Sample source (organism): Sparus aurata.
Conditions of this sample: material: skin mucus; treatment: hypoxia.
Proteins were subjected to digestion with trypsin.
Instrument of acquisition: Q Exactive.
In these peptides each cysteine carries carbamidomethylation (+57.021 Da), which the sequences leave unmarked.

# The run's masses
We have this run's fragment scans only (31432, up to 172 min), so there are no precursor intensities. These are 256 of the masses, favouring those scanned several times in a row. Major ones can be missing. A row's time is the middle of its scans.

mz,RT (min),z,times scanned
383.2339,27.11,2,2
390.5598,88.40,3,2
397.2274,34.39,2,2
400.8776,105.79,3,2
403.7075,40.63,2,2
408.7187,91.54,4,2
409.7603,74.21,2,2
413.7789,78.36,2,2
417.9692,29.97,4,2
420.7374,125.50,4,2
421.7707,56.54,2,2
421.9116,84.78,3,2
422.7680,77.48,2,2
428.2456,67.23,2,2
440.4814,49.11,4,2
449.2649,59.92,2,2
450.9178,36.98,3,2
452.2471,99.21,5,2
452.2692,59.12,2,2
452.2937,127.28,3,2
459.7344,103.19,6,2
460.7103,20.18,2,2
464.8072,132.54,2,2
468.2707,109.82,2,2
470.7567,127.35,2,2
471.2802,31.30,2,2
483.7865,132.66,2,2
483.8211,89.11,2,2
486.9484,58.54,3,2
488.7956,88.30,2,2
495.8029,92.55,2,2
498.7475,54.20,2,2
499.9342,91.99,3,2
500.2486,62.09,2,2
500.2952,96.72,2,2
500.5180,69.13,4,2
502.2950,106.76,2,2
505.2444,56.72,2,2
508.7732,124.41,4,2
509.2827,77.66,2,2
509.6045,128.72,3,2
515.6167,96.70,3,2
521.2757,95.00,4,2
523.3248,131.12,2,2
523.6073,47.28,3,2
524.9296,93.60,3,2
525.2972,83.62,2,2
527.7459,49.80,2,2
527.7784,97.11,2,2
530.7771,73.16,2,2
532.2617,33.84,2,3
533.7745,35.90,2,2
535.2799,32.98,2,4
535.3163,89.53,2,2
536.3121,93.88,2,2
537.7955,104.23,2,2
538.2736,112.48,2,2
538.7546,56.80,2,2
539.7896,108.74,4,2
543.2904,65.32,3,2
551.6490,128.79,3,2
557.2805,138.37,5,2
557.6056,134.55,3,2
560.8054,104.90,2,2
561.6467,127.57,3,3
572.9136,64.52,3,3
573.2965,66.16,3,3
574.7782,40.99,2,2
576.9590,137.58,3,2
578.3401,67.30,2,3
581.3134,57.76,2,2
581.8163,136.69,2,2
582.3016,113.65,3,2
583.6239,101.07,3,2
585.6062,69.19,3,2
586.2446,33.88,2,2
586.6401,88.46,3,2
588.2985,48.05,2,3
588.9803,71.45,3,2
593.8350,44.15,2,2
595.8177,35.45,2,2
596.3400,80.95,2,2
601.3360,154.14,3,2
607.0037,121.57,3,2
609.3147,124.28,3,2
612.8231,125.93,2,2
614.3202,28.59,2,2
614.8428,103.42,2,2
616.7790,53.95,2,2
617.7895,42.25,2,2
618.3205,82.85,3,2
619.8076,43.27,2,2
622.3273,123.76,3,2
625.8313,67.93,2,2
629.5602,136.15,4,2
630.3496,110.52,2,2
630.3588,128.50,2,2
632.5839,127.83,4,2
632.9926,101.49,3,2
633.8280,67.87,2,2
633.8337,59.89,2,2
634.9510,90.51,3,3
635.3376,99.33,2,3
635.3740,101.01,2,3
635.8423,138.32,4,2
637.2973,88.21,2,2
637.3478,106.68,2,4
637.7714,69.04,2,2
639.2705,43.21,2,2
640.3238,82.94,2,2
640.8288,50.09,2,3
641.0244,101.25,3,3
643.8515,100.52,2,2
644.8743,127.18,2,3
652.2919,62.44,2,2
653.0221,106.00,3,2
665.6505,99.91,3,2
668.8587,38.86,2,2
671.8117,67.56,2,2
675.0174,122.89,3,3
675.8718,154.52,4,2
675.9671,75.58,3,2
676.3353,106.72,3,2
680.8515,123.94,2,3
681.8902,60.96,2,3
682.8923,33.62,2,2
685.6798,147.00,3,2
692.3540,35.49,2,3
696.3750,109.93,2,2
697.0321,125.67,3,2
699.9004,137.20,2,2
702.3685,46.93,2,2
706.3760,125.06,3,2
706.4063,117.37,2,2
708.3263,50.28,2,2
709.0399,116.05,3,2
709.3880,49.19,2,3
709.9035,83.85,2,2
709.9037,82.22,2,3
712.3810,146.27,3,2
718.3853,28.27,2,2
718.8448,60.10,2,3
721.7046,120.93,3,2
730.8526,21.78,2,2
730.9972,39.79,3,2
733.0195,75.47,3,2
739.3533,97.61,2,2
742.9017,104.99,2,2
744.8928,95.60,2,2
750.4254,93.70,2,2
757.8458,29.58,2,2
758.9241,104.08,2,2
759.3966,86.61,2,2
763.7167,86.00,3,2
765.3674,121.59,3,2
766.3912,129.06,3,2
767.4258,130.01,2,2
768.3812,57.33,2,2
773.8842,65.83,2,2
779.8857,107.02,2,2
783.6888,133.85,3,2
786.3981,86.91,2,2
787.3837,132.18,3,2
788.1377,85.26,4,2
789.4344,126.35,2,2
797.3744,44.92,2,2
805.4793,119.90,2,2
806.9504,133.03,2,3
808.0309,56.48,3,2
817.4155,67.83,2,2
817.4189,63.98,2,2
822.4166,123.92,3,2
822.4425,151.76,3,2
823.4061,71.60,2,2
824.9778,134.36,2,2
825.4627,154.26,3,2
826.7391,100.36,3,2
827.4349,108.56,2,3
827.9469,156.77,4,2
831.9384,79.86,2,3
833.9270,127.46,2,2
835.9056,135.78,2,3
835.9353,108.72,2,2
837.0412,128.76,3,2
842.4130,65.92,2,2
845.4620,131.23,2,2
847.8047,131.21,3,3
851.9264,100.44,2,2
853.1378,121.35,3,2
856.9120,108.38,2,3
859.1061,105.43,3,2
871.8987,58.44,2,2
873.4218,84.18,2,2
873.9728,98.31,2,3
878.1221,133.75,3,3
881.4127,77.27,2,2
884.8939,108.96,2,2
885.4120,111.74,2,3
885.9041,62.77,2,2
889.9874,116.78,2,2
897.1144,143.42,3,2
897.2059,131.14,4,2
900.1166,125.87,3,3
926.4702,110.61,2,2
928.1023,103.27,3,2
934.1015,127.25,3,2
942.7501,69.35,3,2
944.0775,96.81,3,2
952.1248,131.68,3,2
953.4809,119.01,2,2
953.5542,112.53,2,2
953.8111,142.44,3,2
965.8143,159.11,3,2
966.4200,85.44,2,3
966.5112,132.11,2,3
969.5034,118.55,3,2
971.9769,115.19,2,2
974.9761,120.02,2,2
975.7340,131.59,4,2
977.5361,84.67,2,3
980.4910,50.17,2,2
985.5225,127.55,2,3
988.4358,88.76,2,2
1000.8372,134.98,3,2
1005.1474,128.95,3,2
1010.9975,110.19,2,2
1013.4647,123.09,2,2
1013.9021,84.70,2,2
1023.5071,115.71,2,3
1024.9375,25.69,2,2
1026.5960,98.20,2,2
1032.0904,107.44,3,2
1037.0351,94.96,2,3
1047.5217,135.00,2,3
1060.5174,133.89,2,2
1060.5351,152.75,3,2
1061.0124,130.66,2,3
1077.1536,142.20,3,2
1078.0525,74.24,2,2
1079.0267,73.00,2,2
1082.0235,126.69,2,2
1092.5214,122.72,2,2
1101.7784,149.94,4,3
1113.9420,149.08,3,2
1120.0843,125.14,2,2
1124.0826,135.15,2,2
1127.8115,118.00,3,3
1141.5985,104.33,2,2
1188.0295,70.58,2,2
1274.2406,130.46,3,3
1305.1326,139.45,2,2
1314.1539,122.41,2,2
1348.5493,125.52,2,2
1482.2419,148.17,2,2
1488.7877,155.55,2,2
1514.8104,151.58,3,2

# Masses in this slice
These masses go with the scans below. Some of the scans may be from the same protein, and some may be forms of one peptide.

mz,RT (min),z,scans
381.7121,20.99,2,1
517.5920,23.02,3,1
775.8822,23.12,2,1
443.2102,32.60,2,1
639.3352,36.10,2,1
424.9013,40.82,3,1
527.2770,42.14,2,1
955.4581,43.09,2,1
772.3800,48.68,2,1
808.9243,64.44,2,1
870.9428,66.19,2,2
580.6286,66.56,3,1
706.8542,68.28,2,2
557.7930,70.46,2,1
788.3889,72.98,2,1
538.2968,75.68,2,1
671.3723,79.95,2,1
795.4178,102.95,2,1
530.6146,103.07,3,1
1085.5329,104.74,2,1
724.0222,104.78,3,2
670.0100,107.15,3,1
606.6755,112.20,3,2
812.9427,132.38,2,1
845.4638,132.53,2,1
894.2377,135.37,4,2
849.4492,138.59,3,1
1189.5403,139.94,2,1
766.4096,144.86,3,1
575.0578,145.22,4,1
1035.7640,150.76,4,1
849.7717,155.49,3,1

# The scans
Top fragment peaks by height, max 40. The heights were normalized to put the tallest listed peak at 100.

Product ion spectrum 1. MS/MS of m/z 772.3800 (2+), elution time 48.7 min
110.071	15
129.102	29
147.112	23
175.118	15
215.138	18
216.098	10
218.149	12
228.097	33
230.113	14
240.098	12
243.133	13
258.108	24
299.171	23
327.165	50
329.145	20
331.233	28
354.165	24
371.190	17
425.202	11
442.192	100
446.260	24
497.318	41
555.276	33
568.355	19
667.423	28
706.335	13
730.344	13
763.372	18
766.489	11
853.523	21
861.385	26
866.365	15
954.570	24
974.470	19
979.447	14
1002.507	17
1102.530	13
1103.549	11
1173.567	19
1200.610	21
Peak identities:
- 110.071: immonium H
- 129.102: y1-H2O
- 147.112: y1
- 230.113: a2
- 240.098: b2-H2O
- 258.108: b2
- 354.165: b3-NH3
- 371.190: b3
- 425.202: b4-NH3
- 730.344: y7
- 763.372: p-H2O(2+)
- 861.385: y8
- 974.470: y9
- 1102.530: y10
Possible peptides:
  QELAQLMNSTGSHK - 99%
Protein: COP9 signalosome complex subunit 4 (COPS4, A0A671WM11)

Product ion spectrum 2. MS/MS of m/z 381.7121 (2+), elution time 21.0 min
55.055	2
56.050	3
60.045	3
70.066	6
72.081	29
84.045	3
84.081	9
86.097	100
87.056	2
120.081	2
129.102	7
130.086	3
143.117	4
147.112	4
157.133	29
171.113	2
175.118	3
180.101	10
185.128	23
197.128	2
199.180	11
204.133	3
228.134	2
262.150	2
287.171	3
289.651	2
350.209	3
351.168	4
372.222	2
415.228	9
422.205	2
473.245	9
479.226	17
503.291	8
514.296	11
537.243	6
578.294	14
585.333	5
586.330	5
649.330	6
Peak identities:
- 72.081: immonium V
- 84.081: immonium K-NH3
- 86.097: immonium L/I
- 129.102: y1-H2O
- 130.086: y1-NH3
- 143.117: AV-CO internal
- 147.112: y1
- 157.133: a2
- 171.113: AV internal
- 185.128: b2
- 204.133: y2
- 228.134: AVG internal
- 287.171: y3-CH4SO
- 289.651: y6(2+)
- 351.168: y3
- 415.228: y5-CH4SO
- 422.205: y4
- 479.226: y5
- 514.296: y6-CH4SO
- 578.294: y6
- 585.333: y7-CH4SO
- 649.330: y7
Possible peptides:
  LAVGAM[+15.9949]GK - 99%
Protein: 3-hydroxyacyl-CoA dehydrogenase type-2 (HSD17B10, A0A671VGZ6)

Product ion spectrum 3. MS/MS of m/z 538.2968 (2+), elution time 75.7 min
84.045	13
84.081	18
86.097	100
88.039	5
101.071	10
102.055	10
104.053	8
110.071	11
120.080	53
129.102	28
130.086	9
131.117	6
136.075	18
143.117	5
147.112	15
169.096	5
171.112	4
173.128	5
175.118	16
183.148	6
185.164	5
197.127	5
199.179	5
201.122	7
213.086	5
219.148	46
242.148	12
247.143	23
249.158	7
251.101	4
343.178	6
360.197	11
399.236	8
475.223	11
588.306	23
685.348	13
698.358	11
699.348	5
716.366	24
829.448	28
Peak identities:
- 84.045: immonium Q-NH3
- 86.097: immonium L/I
- 88.039: immonium D
- 101.071: immonium Q
- 120.080: immonium F
- 175.118: y1
- 219.148: a2
- 242.148: LQ internal
- 247.143: b2
- 360.197: y3
- 475.223: y4
- 588.306: y5
- 698.358: y6-H2O
- 716.366: y6
- 829.448: y7
Possible peptides:
  FVLQIDNAR - 99%
Protein: Keratin 18b (LOC115584132, A0A671XAV3) (or a close relative)

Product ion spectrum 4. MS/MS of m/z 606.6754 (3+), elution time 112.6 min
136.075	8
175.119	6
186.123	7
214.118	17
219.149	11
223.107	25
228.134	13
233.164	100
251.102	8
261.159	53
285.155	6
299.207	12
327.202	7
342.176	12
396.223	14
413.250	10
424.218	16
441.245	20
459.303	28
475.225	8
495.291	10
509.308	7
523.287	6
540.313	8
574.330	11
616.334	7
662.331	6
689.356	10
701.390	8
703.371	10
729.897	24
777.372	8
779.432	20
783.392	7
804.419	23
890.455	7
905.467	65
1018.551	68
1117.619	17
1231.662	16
Peak identities:
- 186.123: NV-CO internal
- 214.118: NV internal
- 228.134: LN internal
- 233.164: a2
- 261.159: b2
- 285.155: GLN internal
- 327.202: LNV internal
- 342.176: GGLN internal
- 459.303: y4
- 574.330: y5
- 616.334: y11(2+)
- 701.390: b7
- 703.371: y6
- 729.897: y14(2+)
- 779.432: y15(2+)
- 804.419: y7
- 905.467: y8
- 1018.551: y9
- 1117.619: y10
- 1231.662: y11
Possible peptides:
  LFVGGLNVLTTEDGVRK - 99%
Protein: RRM domain-containing protein (A0A671Y6Y4)

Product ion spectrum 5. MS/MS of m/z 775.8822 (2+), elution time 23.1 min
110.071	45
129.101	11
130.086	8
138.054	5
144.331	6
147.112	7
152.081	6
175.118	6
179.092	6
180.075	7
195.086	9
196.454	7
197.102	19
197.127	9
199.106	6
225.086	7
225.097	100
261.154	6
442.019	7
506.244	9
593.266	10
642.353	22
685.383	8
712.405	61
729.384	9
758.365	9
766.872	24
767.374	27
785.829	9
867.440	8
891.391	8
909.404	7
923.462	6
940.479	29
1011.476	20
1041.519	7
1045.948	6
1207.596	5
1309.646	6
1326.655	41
Peak identities:
- 110.071: immonium H
- 129.101: y1-H2O
- 130.086: y1-NH3
- 147.112: y1
- 197.102: a2
- 199.106: PT internal
- 225.097: b2
- 261.154: y2
- 593.266: b6-H2O
- 642.353: y6
- 729.384: y7
- 766.872: p-H2O(2+)
- 767.374: p-H2O(2+) isotope
- 891.391: b9-H2O
- 909.404: b9
- 940.479: y9
- 1041.519: y10
- 1326.655: y13
Possible peptides:
  HSPTSTPNSPGLNNK - 99%
Protein: Doublecortin domain-containing protein (dcx, A0A671YP67)

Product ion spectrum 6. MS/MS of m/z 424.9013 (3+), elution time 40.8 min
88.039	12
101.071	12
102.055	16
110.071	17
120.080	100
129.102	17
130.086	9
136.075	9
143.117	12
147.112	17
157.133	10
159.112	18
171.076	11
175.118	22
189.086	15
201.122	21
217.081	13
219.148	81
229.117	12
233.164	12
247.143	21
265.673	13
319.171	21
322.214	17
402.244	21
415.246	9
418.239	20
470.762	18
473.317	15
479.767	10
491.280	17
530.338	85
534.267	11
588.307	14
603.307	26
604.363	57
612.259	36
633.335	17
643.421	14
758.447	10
Peak identities:
- 88.039: immonium D
- 101.071: a1
- 102.055: immonium E
- 129.102: y1-H2O
- 130.086: y1-NH3
- 147.112: y1
- 265.673: y5(2+)
- 322.214: y6(2+)
- 415.246: y8(2+)
- 470.762: y9-H2O(2+)
- 473.317: y4
- 479.767: y9(2+)
- 530.338: y5
- 612.259: b6-H2O
- 643.421: y6
- 758.447: y7
Possible peptides:
  QSVEADIGGLRK - 99%
Protein: Keratin 18b (LOC115584132, A0A671XAV3) (or a close relative)

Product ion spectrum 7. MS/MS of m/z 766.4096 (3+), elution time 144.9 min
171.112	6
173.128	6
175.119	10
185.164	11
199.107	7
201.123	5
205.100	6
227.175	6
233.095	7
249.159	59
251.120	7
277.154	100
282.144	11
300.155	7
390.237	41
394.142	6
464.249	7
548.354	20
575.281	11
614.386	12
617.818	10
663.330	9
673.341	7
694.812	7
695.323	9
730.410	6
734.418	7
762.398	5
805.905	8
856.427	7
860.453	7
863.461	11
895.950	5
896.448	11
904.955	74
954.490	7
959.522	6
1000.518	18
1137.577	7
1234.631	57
Peak identities:
- 171.112: PT-CO internal
- 175.119: y1
- 199.107: PT internal
- 227.175: LL internal
- 249.159: a2
- 277.154: b2
- 282.144: PTT-H2O internal
- 300.155: PTT internal
- 390.237: b3
- 548.354: y4
- 575.281: PTTFQ internal
- 617.818: y10(2+)
- 734.418: y6
- 805.905: y13(2+)
- 856.427: y14(2+)
- 863.461: y7
- 895.950: y15-H2O(2+)
- 896.448: y15-NH3(2+)
- 904.955: y15(2+)
- 954.490: y16(2+)
- 1000.518: y8
- 1137.577: y9
- 1234.631: y10
Possible peptides:
  YLLVPTTFQPHHEADFLIR - 99%
Protein: Calpain 9 (CAPN9, A0A671TLG5)

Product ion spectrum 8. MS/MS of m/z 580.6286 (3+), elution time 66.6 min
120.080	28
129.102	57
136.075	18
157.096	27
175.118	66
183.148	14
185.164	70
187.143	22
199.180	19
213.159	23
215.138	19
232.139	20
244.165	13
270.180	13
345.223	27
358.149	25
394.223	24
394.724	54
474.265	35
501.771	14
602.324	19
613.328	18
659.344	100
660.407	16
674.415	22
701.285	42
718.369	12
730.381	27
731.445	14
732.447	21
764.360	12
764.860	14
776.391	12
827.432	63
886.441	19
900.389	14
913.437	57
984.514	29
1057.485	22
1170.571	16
Peak identities:
- 136.075: immonium Y
- 175.118: y1
- 185.164: a2
- 213.159: b2
- 232.139: y2
- 345.223: y3
- 358.149: YGH internal
- 474.265: y4
- 602.324: y5
- 659.344: y6
- 730.381: y7
- 764.360: y14(2+)
- 764.860: y14(2+) isotope
- 827.432: y8
- 913.437: b8
- 1057.485: y10
- 1170.571: y11
Possible peptides:
  IVYGHLDDPAGQEIGR - 99%
Protein: Aconitate hydratase, mitochondrial (ACO2, A0A671VX76)

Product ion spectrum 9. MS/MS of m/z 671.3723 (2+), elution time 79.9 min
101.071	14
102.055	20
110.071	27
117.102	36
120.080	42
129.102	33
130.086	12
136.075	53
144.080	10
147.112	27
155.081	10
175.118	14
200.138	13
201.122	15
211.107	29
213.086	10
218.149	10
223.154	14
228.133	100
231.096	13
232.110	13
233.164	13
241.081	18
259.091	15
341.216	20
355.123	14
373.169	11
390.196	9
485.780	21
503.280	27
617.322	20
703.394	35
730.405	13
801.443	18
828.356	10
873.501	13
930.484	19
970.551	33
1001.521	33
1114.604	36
Peak identities:
- 101.071: immonium Q
- 102.055: immonium E
- 129.102: y1-H2O
- 130.086: y1-NH3
- 147.112: y1
- 200.138: a2
- 211.107: b2-NH3
- 228.133: b2
- 341.216: b3
- 373.169: y3-NH3
- 390.196: y3
- 503.280: y4
- 617.322: y5
- 730.405: y6
- 801.443: y7
- 930.484: y8
- 1001.521: y9
- 1114.604: y10
Possible peptides:
  VQLAEAINLQDK - 99%
Protein: GTPase-activating protein and VPS9 domain-containing protein 1 (GAPVD1, A0A671UMW0)

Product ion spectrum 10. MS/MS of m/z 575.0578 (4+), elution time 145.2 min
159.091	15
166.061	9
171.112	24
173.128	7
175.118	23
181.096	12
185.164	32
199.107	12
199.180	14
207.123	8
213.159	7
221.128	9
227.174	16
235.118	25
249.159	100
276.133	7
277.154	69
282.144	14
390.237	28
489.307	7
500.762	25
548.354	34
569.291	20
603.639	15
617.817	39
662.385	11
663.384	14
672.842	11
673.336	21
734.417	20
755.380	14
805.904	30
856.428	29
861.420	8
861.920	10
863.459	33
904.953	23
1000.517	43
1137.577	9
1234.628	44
Same neutral mass as scan 7, in a different charge state and at about the same time. Recurring here: scan 7's y7, y8, y9, y10, y10(2+), y13(2+), y14(2+) and y15(2+).
Peak identities:
- 171.112: PT-CO internal
- 175.118: y1
- 181.096: PT-H2O internal
- 185.164: LV-CO internal
- 199.107: PT internal
- 199.180: LL-CO internal
- 207.123: PH-CO internal
- 213.159: LV internal
- 227.174: LL internal
- 235.118: PH internal
- 249.159: a2
- 276.133: FQ internal
- 277.154: b2
- 390.237: b3
- 489.307: b4
- 500.762: y8(2+)
- 548.354: y4
- 569.291: y9(2+)
- 603.639: y15(3+)
- 617.817: y10(2+)
- 663.384: y5
- 672.842: y11-H2O(2+)
- 673.336: y11-NH3(2+)
- 734.417: y6
- 755.380: y12(2+)
- 805.904: y13(2+)
- 856.428: y14(2+)
- 863.459: y7
- 904.953: y15(2+)
- 1000.517: y8
- 1137.577: y9
- 1234.628: y10
Possible peptides:
  YLLVPTTFQPHHEADFLIR - 99%
Protein: Calpain 9 (CAPN9, A0A671TLG5)

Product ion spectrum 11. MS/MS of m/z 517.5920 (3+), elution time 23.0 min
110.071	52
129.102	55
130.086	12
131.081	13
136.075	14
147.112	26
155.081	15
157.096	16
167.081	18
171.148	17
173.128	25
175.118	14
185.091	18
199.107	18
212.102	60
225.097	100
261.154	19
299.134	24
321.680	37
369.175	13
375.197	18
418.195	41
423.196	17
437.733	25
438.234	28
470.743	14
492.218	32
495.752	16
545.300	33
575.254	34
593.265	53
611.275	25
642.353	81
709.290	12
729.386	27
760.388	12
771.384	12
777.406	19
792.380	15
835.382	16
Same neutral mass as scan 5, at another charge and at about the same time. The peaks in common include that scan's b2, y1, y2, y6 and y7.
Peak identities:
- 110.071: immonium H
- 129.102: y1-H2O
- 130.086: y1-NH3
- 131.081: y2(2+)
- 147.112: y1
- 155.081: PG internal
- 157.096: SP-CO internal
- 167.081: SP-H2O internal
- 185.091: SP internal
- 199.107: PT internal
- 212.102: b4(2+)
- 225.097: b2
- 261.154: y2
- 299.134: PNS internal
- 321.680: y6(2+)
- 375.197: y3
- 423.196: b4
- 470.743: y9(2+)
- 492.218: b5-H2O
- 545.300: y5
- 593.265: b6-H2O
- 611.275: b6
- 642.353: y6
- 729.386: y7
Possible peptides:
  HSPTSTPNSPGLNNK - 99%
Protein: Doublecortin domain-containing protein (dcx, A0A671YP67)

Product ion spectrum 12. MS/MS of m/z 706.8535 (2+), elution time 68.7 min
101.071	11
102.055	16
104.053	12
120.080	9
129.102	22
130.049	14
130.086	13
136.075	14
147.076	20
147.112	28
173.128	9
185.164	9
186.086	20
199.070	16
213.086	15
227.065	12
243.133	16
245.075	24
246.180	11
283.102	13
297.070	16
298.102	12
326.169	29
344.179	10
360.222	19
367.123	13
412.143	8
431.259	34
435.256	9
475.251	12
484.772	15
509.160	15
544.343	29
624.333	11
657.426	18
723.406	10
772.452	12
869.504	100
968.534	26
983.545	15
Peak identities:
- 102.055: a1
- 129.102: y1-H2O
- 130.086: y1-NH3
- 147.112: y1
- 186.086: AN internal
- 213.086: PD internal
- 227.065: b2-H2O
- 245.075: b2
- 246.180: y2
- 298.102: b3-H2O
- 326.169: PDI internal
- 360.222: y3
- 412.143: b4-H2O
- 431.259: y4
- 435.256: y8(2+)
- 544.343: y5
- 624.333: PDILAN internal
- 657.426: y6
- 772.452: y7
- 869.504: y8
- 983.545: y9
Possible peptides:
  EDANNPDILANVK - 99%
Protein: RRM domain-containing protein (A0A671Y6Y4)

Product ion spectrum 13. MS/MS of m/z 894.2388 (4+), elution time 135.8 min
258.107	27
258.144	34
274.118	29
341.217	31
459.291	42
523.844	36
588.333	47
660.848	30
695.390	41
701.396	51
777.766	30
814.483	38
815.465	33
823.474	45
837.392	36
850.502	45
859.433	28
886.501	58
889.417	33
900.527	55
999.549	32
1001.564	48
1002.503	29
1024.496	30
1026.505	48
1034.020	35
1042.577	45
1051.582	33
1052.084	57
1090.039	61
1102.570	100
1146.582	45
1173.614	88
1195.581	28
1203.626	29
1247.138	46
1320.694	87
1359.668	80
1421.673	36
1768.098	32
Peak identities:
- 258.107: DAA internal
- 258.144: y2-NH3
- 341.217: LNI internal
- 459.291: y4
- 523.844: b9(2+)
- 588.333: y5
- 701.396: b20(3+)
- 814.483: b15(2+)
- 815.465: y7
- 886.501: y8
- 900.527: b17(2+)
- 1042.577: b20-H2O(2+)
- 1051.582: b20(2+)
- 1052.084: b20(2+) isotope
- 1102.570: y10
- 1173.614: y11
- 1359.668: y13
Possible peptides:
  KRPVPLNIKPIGEGQATSNTIDAASEANLEALQK - 90%
Protein: Dual specificity mitogen-activated protein kinase kinase 2 (MAP2K2, A0A671WQD6)

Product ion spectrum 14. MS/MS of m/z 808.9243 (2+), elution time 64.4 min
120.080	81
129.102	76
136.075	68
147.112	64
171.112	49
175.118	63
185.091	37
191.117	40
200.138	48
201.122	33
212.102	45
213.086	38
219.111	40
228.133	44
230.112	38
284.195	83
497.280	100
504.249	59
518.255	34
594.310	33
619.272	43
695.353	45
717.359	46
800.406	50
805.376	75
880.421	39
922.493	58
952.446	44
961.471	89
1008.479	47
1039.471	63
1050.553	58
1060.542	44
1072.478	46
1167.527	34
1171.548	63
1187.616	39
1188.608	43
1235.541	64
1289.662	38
Peak identities:
- 136.075: immonium Y
- 175.118: y1
- 200.138: a2
- 228.133: b2
- 594.310: y10(2+)
- 800.406: p-NH3(2+)
- 922.493: y8
- 1050.553: y9
- 1187.616: y10
Possible peptides:
  NLTTHQYLLSEAAR - 90%
Protein: Family with sequence similarity 120 member C (FAM120C, A0A671VDP7)

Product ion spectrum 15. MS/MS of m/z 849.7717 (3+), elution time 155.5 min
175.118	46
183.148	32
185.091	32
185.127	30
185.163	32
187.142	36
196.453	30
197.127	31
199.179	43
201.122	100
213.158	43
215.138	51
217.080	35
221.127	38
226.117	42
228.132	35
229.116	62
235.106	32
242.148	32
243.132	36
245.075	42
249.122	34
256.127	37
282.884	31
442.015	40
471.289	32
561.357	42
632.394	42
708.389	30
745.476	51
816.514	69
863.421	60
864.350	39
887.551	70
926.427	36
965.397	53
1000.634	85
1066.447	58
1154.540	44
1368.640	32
Peak identities:
- 217.080: b2
- 561.357: y5
- 632.394: y6
- 745.476: y7
- 816.514: y8
- 887.551: y9
- 1000.634: y10
Possible peptides:
  TDICQGQLGDCWLLAAIASLTLK - 90%
Protein: Calpain 9 (CAPN9, A0A671TLG5)

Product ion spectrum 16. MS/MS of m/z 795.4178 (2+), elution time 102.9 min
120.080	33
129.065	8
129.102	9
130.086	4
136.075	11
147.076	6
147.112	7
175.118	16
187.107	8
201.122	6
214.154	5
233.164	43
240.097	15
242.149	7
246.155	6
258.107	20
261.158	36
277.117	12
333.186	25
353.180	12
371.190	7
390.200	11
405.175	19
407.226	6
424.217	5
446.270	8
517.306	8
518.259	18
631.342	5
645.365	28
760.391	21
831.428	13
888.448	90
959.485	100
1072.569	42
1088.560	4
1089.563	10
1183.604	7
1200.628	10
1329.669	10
Peak identities:
- 120.080: immonium F
- 129.065: AG internal
- 175.118: y1
- 201.122: IS internal
- 214.154: QL-CO internal
- 233.164: a2
- 240.097: EQ-H2O internal
- 242.149: QL internal
- 246.155: y2
- 258.107: EQ internal
- 261.158: b2
- 277.117: FE internal
- 333.186: y3
- 353.180: EQL-H2O internal
- 371.190: EQL internal
- 390.200: b3
- 405.175: FEQ internal
- 446.270: y4
- 517.306: y5
- 518.259: b4
- 631.342: b5
- 645.365: y6
- 760.391: y7
- 831.428: y8
- 888.448: y9
- 959.485: y10
- 1072.569: y11
- 1183.604: y12-NH3
- 1200.628: y12
- 1329.669: y13
Possible peptides:
  LFEQLAGADQAISAR - 99%
Protein: Calpain 9 (CAPN9, A0A671TLG5)

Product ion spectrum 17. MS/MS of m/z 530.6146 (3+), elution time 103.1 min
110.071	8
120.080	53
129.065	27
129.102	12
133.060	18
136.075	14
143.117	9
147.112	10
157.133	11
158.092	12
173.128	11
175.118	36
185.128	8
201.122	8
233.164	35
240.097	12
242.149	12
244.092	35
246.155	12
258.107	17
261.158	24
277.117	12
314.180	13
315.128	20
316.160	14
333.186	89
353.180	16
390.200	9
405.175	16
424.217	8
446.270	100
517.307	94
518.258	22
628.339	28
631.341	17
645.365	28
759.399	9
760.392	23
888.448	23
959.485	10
Same neutral mass as scan 16, in a different charge state and at about the same time. Recurring here: that scan's y2, y3, y4, y5, y6, y7, y9 and y10.
Peak identities:
- 120.080: immonium F
- 129.065: AG internal
- 157.133: LA-CO internal
- 158.092: y1-NH3
- 173.128: IS-CO internal
- 175.118: y1
- 185.128: LA internal
- 201.122: IS internal
- 233.164: a2
- 240.097: EQ-H2O internal
- 242.149: QL internal
- 244.092: DQ internal
- 246.155: y2
- 258.107: EQ internal
- 261.158: b2
- 277.117: FE internal
- 314.180: y6-H2O(2+)
- 315.128: ADQ internal
- 316.160: y3-NH3
- 333.186: y3
- 390.200: b3
- 405.175: FEQ internal
- 446.270: y4
- 517.307: y5
- 518.258: b4
- 628.339: y6-NH3
- 631.341: b5
- 645.365: y6
- 759.399: b7
- 760.392: y7
- 888.448: y9
- 959.485: y10
Possible peptides:
  LFEQLAGADQAISAR - 99%
Protein: Calpain 9 (CAPN9, A0A671TLG5)

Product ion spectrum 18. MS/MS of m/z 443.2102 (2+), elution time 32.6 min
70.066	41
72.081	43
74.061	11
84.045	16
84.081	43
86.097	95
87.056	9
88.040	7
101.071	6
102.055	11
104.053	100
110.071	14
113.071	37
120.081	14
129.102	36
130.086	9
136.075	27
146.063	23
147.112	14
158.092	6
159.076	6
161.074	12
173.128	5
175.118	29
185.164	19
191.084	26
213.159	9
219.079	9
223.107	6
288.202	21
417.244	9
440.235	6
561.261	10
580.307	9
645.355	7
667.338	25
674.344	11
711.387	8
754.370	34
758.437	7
Peak identities:
- 84.045: immonium E-H2O
- 86.097: immonium L/I
- 102.055: immonium E
- 104.053: immonium M
- 136.075: immonium Y
- 158.092: y1-NH3
- 175.118: y1
- 191.084: a2
- 219.079: b2
- 288.202: y2
- 417.244: y3
- 580.307: y4
- 667.338: y5
- 754.370: y6
Possible peptides:
  MSSYELR - 99%
Protein: Calpain 9 (CAPN9, A0A671TLG5)

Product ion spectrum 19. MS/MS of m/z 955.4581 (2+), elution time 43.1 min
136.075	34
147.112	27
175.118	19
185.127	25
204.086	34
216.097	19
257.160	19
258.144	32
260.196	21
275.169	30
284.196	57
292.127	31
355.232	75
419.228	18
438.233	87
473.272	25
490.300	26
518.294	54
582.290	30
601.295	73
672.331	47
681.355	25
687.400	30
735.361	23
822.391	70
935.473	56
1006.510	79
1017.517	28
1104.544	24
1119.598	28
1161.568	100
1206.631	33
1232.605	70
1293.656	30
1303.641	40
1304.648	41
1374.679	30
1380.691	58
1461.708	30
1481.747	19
Peak identities:
- 175.118: y1
- 735.361: y7
- 822.391: y8
- 935.473: y9
- 1006.510: y10
- 1119.598: y11
- 1206.631: y12
- 1293.656: y13
- 1380.691: y14
- 1481.747: y15
Possible peptides:
  AENNTSSSLALSTSTSSPR - 99%
Protein: Enhancer of mRNA-decapping protein 4 (EDC4, A0A671V9L7)

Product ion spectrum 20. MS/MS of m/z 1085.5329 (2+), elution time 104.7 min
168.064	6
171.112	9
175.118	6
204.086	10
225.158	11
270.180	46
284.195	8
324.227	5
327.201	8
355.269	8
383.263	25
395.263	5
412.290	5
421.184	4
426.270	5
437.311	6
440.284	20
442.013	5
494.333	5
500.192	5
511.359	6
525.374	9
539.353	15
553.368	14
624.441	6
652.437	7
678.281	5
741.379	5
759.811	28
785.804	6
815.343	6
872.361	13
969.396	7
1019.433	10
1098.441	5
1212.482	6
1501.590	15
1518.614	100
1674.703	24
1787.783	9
Peak identities:
- 171.112: b2
- 270.180: b3
- 284.195: ILG internal
- 355.269: a4
- 383.263: b4
- 421.184: y3
- 500.192: PCNQ internal
- 525.374: a6
- 553.368: b6
- 624.441: a7
- 652.437: b7
- 678.281: y5
- 759.811: y12(2+)
- 815.343: y6
- 872.361: y7
- 1019.433: y8
- 1501.590: y12-NH3
- 1518.614: y12
- 1674.703: y14
- 1787.783: y15
Possible peptides:
  GLVILGVPCNQFGHQENCK - 99%
Protein: Glutathione peroxidase 1-like (GPX1, A0ACD6B6X8)

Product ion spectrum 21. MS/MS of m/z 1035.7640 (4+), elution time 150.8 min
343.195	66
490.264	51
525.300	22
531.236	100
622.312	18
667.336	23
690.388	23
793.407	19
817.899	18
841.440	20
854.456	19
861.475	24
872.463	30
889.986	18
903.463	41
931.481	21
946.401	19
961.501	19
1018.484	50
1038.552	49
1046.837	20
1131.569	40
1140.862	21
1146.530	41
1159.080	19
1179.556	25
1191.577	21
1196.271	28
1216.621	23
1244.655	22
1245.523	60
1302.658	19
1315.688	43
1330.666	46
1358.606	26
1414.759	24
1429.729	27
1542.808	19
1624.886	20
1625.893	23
Peak identities:
- 343.195: b3
- 490.264: b4
- 667.336: y5
- 861.475: y15(2+)
- 889.986: y16(2+)
- 903.463: y7
- 1018.484: y8
- 1038.552: y19(2+)
- 1131.569: y9
- 1146.530: y32(3+)
- 1179.556: y33(3+)
- 1244.655: y10
- 1315.688: y11
- 1414.759: y12
- 1624.886: y14
- 1625.893: y14 isotope
Possible peptides:
  TLQFIVGEDGTCGANYEHAPAEGPPIVALIDHVVEYTR at M+1 - 85%
Protein: Carnitine O-acetyltransferase (CRAT, A0A671VCC0)

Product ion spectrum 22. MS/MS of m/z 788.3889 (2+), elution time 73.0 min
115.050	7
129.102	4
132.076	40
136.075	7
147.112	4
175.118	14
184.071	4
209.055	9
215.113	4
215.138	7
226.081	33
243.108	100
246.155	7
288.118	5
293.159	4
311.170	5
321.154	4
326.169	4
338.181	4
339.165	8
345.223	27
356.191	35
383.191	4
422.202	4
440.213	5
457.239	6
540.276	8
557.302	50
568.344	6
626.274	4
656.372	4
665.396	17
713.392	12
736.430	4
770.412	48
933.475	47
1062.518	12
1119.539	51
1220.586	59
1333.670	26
Peak identities:
- 115.050: GG internal
- 136.075: immonium Y
- 175.118: y1
- 215.113: a2
- 215.138: LT internal
- 226.081: b2-NH3
- 243.108: b2
- 246.155: y2
- 288.118: TGE internal
- 311.170: GGVP internal
- 338.181: b3-H2O
- 339.165: b3-NH3
- 345.223: y3
- 356.191: b3
- 383.191: PDVA internal
- 440.213: b4-NH3
- 457.239: b4
- 540.276: y5-NH3
- 557.302: y5
- 626.274: b6-NH3
- 656.372: y6
- 713.392: y7
- 770.412: y8
- 933.475: y9
- 1062.518: y10
- 1119.539: y11
- 1220.586: y12
- 1333.670: y13
Possible peptides:
  NQLTGEYGGVPDVAR - 99%
Protein: Aconitate hydratase, mitochondrial (ACO2, A0A671VX76)

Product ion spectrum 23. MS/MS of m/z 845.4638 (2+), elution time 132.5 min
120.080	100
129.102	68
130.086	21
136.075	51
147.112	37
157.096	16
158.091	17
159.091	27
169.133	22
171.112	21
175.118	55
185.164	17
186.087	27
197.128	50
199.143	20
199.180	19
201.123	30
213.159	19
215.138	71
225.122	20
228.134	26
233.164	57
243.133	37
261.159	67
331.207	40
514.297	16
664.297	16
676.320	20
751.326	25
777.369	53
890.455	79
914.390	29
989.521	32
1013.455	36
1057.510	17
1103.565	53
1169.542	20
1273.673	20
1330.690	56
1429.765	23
Compared with scan 4, the neutral mass is about 128.09 Da lighter. The peaks in common include scan 4's b2. Shifted by that mass: scan 4's y4 to 331.207 (y3 here), y7 to 676.320 (y6 here), y8 to 777.369 (y7 here), y9 to 890.455 (y8 here), y10 to 989.521 (y9 here).
Peak identities:
- 120.080: immonium F
- 129.102: VG-CO internal
- 157.096: VG internal
- 158.091: y1-NH3
- 171.112: GL internal
- 175.118: y1
- 185.164: VL-CO internal
- 197.128: LT-H2O internal
- 213.159: VL internal
- 215.138: LT internal
- 228.134: LN internal
- 233.164: a2
- 261.159: b2
- 331.207: y3
- 676.320: y6
- 777.369: y7
- 890.455: y8
- 989.521: y9
- 1103.565: y10
- 1273.673: y12
- 1330.690: y13
- 1429.765: y14
Possible peptides:
  LFVGGLNVLTTEDGVR - 99%
Protein: RRM domain-containing protein (A0A671Y6Y4)
Likely co-fragmented peptide: ELEFGVVYSCLEDK (2+, m/z 844.40): y1 147.112, b2 243.133, y5 664.297, y6 751.326, y7 914.390, y8 1013.455, y10 1169.542

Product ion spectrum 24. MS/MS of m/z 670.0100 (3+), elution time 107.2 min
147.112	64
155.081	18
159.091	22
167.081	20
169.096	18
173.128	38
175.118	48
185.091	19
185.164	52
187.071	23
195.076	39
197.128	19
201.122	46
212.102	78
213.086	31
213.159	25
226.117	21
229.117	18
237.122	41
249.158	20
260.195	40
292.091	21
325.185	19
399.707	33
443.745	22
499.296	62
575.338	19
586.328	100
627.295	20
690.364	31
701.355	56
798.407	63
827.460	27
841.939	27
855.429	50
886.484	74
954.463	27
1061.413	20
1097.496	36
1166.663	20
Peak identities:
- 147.112: y1
- 195.076: b2-NH3
- 212.102: b2
- 260.195: y2
- 325.185: PNL internal
- 443.745: y8(2+)
- 575.338: y5
- 627.295: PVDLSD internal
- 690.364: y6
- 841.939: y15(2+)
- 886.484: y8
Possible peptides:
  NPNPNLHSFTPVDLSDLK - 90%
Protein: MAPK regulated corepressor interacting protein 1 (MCRIP1, A0A671YM05)

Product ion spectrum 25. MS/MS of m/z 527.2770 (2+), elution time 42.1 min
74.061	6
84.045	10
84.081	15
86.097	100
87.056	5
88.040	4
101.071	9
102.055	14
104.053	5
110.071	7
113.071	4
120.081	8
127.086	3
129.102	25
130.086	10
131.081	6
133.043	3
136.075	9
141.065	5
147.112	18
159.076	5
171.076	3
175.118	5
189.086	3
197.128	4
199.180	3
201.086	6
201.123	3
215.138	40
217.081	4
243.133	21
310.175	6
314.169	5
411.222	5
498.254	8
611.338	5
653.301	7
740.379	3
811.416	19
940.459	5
Peak identities:
- 74.061: immonium T
- 84.045: immonium E-H2O
- 84.081: immonium K-NH3
- 86.097: immonium L/I
- 102.055: immonium E
- 129.102: y1-H2O
- 130.086: y1-NH3
- 136.075: immonium Y
- 147.112: y1
- 171.076: ST-H2O internal
- 189.086: ST internal
- 201.086: EA internal
- 201.123: IS internal
- 215.138: a2
- 243.133: b2
- 310.175: y2
- 314.169: b3
- 411.222: y3
- 498.254: y4
- 611.338: y5
- 740.379: y6
- 811.416: y7
- 940.459: y8
Possible peptides:
  LEAEISTYK - 99%
Protein: Keratin 18b (LOC115584132, A0A671XAV3) (or a close relative)

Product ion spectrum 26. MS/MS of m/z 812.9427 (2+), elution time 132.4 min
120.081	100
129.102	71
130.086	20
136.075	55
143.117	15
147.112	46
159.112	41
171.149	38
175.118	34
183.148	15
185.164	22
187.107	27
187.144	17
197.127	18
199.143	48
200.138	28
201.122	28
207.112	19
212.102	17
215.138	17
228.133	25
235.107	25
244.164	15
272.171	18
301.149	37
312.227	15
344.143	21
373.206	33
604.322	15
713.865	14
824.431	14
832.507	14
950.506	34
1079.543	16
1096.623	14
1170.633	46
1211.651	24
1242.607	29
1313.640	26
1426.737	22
Peak identities:
- 129.102: y1-H2O
- 130.086: y1-NH3
- 136.075: immonium Y
- 147.112: y1
- 159.112: a2
- 187.107: b2
- 200.138: y2-H2O
- 201.122: y2-NH3
- 301.149: b3
- 832.507: y8
- 1096.623: y10
- 1211.651: y11
Possible peptides:
  SVNLDTYSLSLLTAK - 90%
Protein: Drebrin (si:dkey-40c11.2, A0A671Y814)

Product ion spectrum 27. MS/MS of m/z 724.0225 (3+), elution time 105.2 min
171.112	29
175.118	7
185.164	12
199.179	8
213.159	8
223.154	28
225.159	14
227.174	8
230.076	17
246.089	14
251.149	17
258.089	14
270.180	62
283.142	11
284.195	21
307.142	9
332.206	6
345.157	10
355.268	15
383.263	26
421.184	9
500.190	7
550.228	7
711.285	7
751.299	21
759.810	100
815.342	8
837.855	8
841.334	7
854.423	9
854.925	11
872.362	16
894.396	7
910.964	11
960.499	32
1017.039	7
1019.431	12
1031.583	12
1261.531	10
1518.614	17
Same neutral mass as scan 20, at another charge and at about the same time. Recurring here: that scan's b3, b4, y3, y6, y7, y8, y12 and y12(2+).
Peak identities:
- 171.112: b2
- 185.164: LV-CO internal
- 199.179: IL-CO internal
- 213.159: LV internal
- 227.174: IL internal
- 258.089: PC internal
- 270.180: b3
- 284.195: ILG internal
- 307.142: y2
- 355.268: a4
- 383.263: b4
- 421.184: y3
- 500.190: PCNQ internal
- 550.228: y4
- 711.285: y11(2+)
- 751.299: y12-NH3(2+)
- 759.810: y12(2+)
- 815.342: y6
- 837.855: y14(2+)
- 872.362: y7
- 894.396: y15(2+)
- 1019.431: y8
- 1261.531: y10
- 1518.614: y12
Possible peptides:
  GLVILGVPCNQFGHQENCK - 99%
Protein: Glutathione peroxidase 1-like (GPX1, A0ACD6B6X8)

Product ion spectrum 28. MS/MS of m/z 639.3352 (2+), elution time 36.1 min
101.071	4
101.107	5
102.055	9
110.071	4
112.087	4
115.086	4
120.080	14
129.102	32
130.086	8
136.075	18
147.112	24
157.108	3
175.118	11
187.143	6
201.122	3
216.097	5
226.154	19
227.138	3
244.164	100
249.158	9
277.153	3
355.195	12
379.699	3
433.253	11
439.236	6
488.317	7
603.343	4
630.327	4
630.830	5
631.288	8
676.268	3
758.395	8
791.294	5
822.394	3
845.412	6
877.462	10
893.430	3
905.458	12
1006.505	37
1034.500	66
Peak identities:
- 101.107: immonium K
- 102.055: immonium E
- 112.087: immonium R-NH3
- 120.080: immonium F
- 129.102: y1-H2O
- 130.086: y1-NH3
- 136.075: immonium Y
- 147.112: y1
- 226.154: y2-H2O
- 227.138: y2-NH3
- 244.164: y2
- 249.158: a2
- 277.153: b2
- 355.195: y3-H2O
- 379.699: b7(2+)
- 433.253: b3
- 630.327: p-H2O(2+)
- 630.830: p-H2O(2+) isotope
- 758.395: b7
- 845.412: y8
- 877.462: a8
- 905.458: b8
- 1006.505: a9
- 1034.500: b9
Possible peptides:
  YIRPGNGFEPK - 99%
Protein: Glutathione peroxidase 1-like (GPX1, A0ACD6B6X8)

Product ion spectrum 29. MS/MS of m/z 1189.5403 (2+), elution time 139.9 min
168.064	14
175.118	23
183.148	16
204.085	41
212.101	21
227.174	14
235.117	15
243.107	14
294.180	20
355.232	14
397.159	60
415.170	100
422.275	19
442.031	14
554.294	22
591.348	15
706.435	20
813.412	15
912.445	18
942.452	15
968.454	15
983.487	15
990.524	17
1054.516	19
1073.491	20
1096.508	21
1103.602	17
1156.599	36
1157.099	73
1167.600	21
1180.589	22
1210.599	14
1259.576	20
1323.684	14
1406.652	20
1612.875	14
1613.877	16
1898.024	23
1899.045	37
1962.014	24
Peak identities:
- 227.174: b2
- 355.232: b3
- 422.275: y3
- 813.412: y6
- 942.452: y7
- 1073.491: y8
- 1259.576: y9
- 1406.652: y10
Possible peptides:
  ILQNSDDGEFWMEFEDFKK - 90%
Protein: Calpain 9 (CAPN9, A0A671TLG5)
Likely co-fragmented peptide: NYHPNTQIQILAAGAETM[+15.9949]LFK (2+, m/z 1188.61): y2 294.180, b3 415.170, y8 912.445, b8 968.454, y9 983.487, y10 1054.516, b9 1096.508, y11 1167.600

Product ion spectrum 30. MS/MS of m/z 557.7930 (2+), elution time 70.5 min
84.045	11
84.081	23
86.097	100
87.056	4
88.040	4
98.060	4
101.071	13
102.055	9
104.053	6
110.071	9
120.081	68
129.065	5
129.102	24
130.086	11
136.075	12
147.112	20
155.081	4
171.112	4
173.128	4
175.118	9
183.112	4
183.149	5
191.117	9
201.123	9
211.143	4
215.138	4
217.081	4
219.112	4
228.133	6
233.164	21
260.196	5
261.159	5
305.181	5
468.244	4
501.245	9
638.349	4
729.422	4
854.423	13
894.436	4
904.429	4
Peak identities:
- 84.045: immonium E-H2O
- 84.081: immonium K-NH3
- 86.097: immonium L/I
- 102.055: immonium E
- 120.081: immonium F
- 129.102: y1-H2O
- 130.086: y1-NH3
- 136.075: immonium Y
- 147.112: y1
- 171.112: GL internal
- 201.123: y2-NH3
- 217.081: SE internal
- 233.164: a2
- 261.159: b2
- 305.181: y3
- 468.244: y4
- 501.245: y9(2+)
- 638.349: y6
- 854.423: y8
Possible peptides:
  LFSEGLYSAK - 99%
Protein: GTPase-activating protein and VPS9 domain-containing protein 1 (GAPVD1, A0A671UMW0)

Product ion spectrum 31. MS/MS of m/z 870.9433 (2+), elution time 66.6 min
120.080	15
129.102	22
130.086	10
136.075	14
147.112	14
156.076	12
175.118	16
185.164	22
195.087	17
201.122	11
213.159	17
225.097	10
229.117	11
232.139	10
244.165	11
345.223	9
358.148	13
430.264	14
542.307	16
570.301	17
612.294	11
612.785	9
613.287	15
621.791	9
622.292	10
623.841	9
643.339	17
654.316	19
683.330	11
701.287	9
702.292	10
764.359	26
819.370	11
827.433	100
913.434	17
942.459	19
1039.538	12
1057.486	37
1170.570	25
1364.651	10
Peak identities:
- 136.075: immonium Y
- 175.118: y1
- 185.164: a2
- 195.087: GH internal
- 201.122: LD-CO internal
- 213.159: b2
- 229.117: LD internal
- 232.139: y2
- 345.223: y3
- 358.148: YGH internal
- 542.307: a5
- 570.301: b5
- 654.316: y12(2+)
- 764.359: y14(2+)
- 827.433: y8
- 913.434: b8
- 942.459: y9
- 1057.486: y10
- 1170.570: y11
- 1364.651: y13
Possible peptides:
  IVYGHLDDPAGQEIGR at M+1 - 99%
Protein: Aconitate hydratase, mitochondrial (ACO2, A0A671VX76)

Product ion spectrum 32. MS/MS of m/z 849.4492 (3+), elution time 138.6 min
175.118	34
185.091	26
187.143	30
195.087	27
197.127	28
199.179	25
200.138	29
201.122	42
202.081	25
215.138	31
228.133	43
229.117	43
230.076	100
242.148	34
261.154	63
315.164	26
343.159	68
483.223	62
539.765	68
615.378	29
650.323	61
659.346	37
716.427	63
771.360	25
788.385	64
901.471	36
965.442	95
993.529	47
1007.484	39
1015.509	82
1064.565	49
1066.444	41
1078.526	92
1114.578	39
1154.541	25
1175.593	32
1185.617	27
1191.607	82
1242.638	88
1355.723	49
Peak identities:
- 195.087: b2
- 200.138: NI-CO internal
- 201.122: IS internal
- 202.081: SN internal
- 228.133: NI internal
- 229.117: LD internal
- 230.076: DN internal
- 242.148: IGA internal
- 261.154: y2
- 315.164: NIS internal
- 343.159: LDN internal
- 483.223: b9(2+)
- 539.765: b10(2+)
- 650.323: b6
- 659.346: y6
- 771.360: y7-NH3
- 788.385: y7
- 901.471: y8
- 965.442: b9
- 1015.509: y9
- 1078.526: b10
- 1114.578: y10
- 1185.617: y11
- 1191.607: b11
- 1242.638: y12
- 1355.723: y13
Possible peptides:
  GHLDNISNNLLIGAVNIENNAVNK - 99%
Protein: Aconitate hydratase, mitochondrial (ACO2, A0A671VX76)

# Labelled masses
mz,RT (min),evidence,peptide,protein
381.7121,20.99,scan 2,LAVGAM[+15.9949]GK,HSD17B10
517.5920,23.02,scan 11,HSPTSTPNSPGLNNK,dcx
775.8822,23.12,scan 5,HSPTSTPNSPGLNNK,dcx
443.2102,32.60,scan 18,MSSYELR,CAPN9
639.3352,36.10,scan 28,YIRPGNGFEPK,GPX1
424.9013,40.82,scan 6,QSVEADIGGLRK,Keratin 18b (A0A671XAV3) (or a close relative)
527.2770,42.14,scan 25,LEAEISTYK,Keratin 18b (A0A671XAV3) (or a close relative)
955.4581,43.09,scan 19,AENNTSSSLALSTSTSSPR,EDC4
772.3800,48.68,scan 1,QELAQLMNSTGSHK,COPS4
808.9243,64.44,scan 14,NLTTHQYLLSEAAR,FAM120C
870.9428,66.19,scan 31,IVYGHLDDPAGQEIGR at M+1,ACO2
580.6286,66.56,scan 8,IVYGHLDDPAGQEIGR,ACO2
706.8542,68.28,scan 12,EDANNPDILANVK,RRM domain-containing protein (A0A671Y6Y4)
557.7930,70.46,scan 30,LFSEGLYSAK,GAPVD1
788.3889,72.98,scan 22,NQLTGEYGGVPDVAR,ACO2
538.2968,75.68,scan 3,FVLQIDNAR,Keratin 18b (A0A671XAV3) (or a close relative)
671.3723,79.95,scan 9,VQLAEAINLQDK,GAPVD1
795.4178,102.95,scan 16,LFEQLAGADQAISAR,CAPN9
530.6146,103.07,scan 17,LFEQLAGADQAISAR,CAPN9
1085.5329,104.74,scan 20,GLVILGVPCNQFGHQENCK,GPX1
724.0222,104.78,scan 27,GLVILGVPCNQFGHQENCK,GPX1
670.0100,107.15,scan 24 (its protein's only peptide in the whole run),NPNPNLHSFTPVDLSDLK,MCRIP1 (rests on one peptide)
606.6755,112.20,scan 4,LFVGGLNVLTTEDGVRK,RRM domain-containing protein (A0A671Y6Y4)
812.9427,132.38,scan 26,SVNLDTYSLSLLTAK,si:dkey-40c11.2
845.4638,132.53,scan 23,LFVGGLNVLTTEDGVR,RRM domain-containing protein (A0A671Y6Y4)
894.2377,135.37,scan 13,KRPVPLNIKPIGEGQATSNTIDAASEANLEALQK,MAP2K2
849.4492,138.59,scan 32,GHLDNISNNLLIGAVNIENNAVNK,ACO2
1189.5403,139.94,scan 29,ILQNSDDGEFWMEFEDFKK,CAPN9
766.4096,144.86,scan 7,YLLVPTTFQPHHEADFLIR,CAPN9
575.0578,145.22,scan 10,YLLVPTTFQPHHEADFLIR,CAPN9
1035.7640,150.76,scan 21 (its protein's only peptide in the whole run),TLQFIVGEDGTCGANYEHAPAEGPPIVALIDHVVEYTR at M+1,CRAT (rests on one peptide)
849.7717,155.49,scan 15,TDICQGQLGDCWLLAAIASLTLK,CAPN9

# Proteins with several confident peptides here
- Scans 3, 6 and 25: 3 peptides of Keratin 18b (LOC115584132, A0A671XAV3). These scans cover residues 159-167, 185-196 and 382-390 of its 411 residues.
- Scans 4, 12 and 23: 3 peptides of RRM domain-containing protein (A0A671Y6Y4). These scans cover residues 8-24 and 85-97 of its 244 residues.
- Scans 7, 10, 15, 16, 17, 18 and 29: 5 peptides of Calpain 9 (CAPN9, A0A671TLG5). These scans cover residues 83-105, 303-321, 461-479, 521-535 and 606-612 of its 685 residues.
- Scans 8, 22, 31 and 32: 3 peptides of Aconitate hydratase, mitochondrial (ACO2, A0A671VX76). These scans cover residues 123-138, 662-685 and 688-702 of its 863 residues.
- Scans 9 and 30: 2 peptides of GTPase-activating protein and VPS9 domain-containing protein 1 (GAPVD1, A0A671UMW0). These scans cover residues 184-193 and 1171-1182 of its 1485 residues.
- Scans 20, 27 and 28: 2 peptides of Glutathione peroxidase 1-like (GPX1, A0ACD6B6X8). These scans cover residues 57-75 and 85-95 of its 187 residues.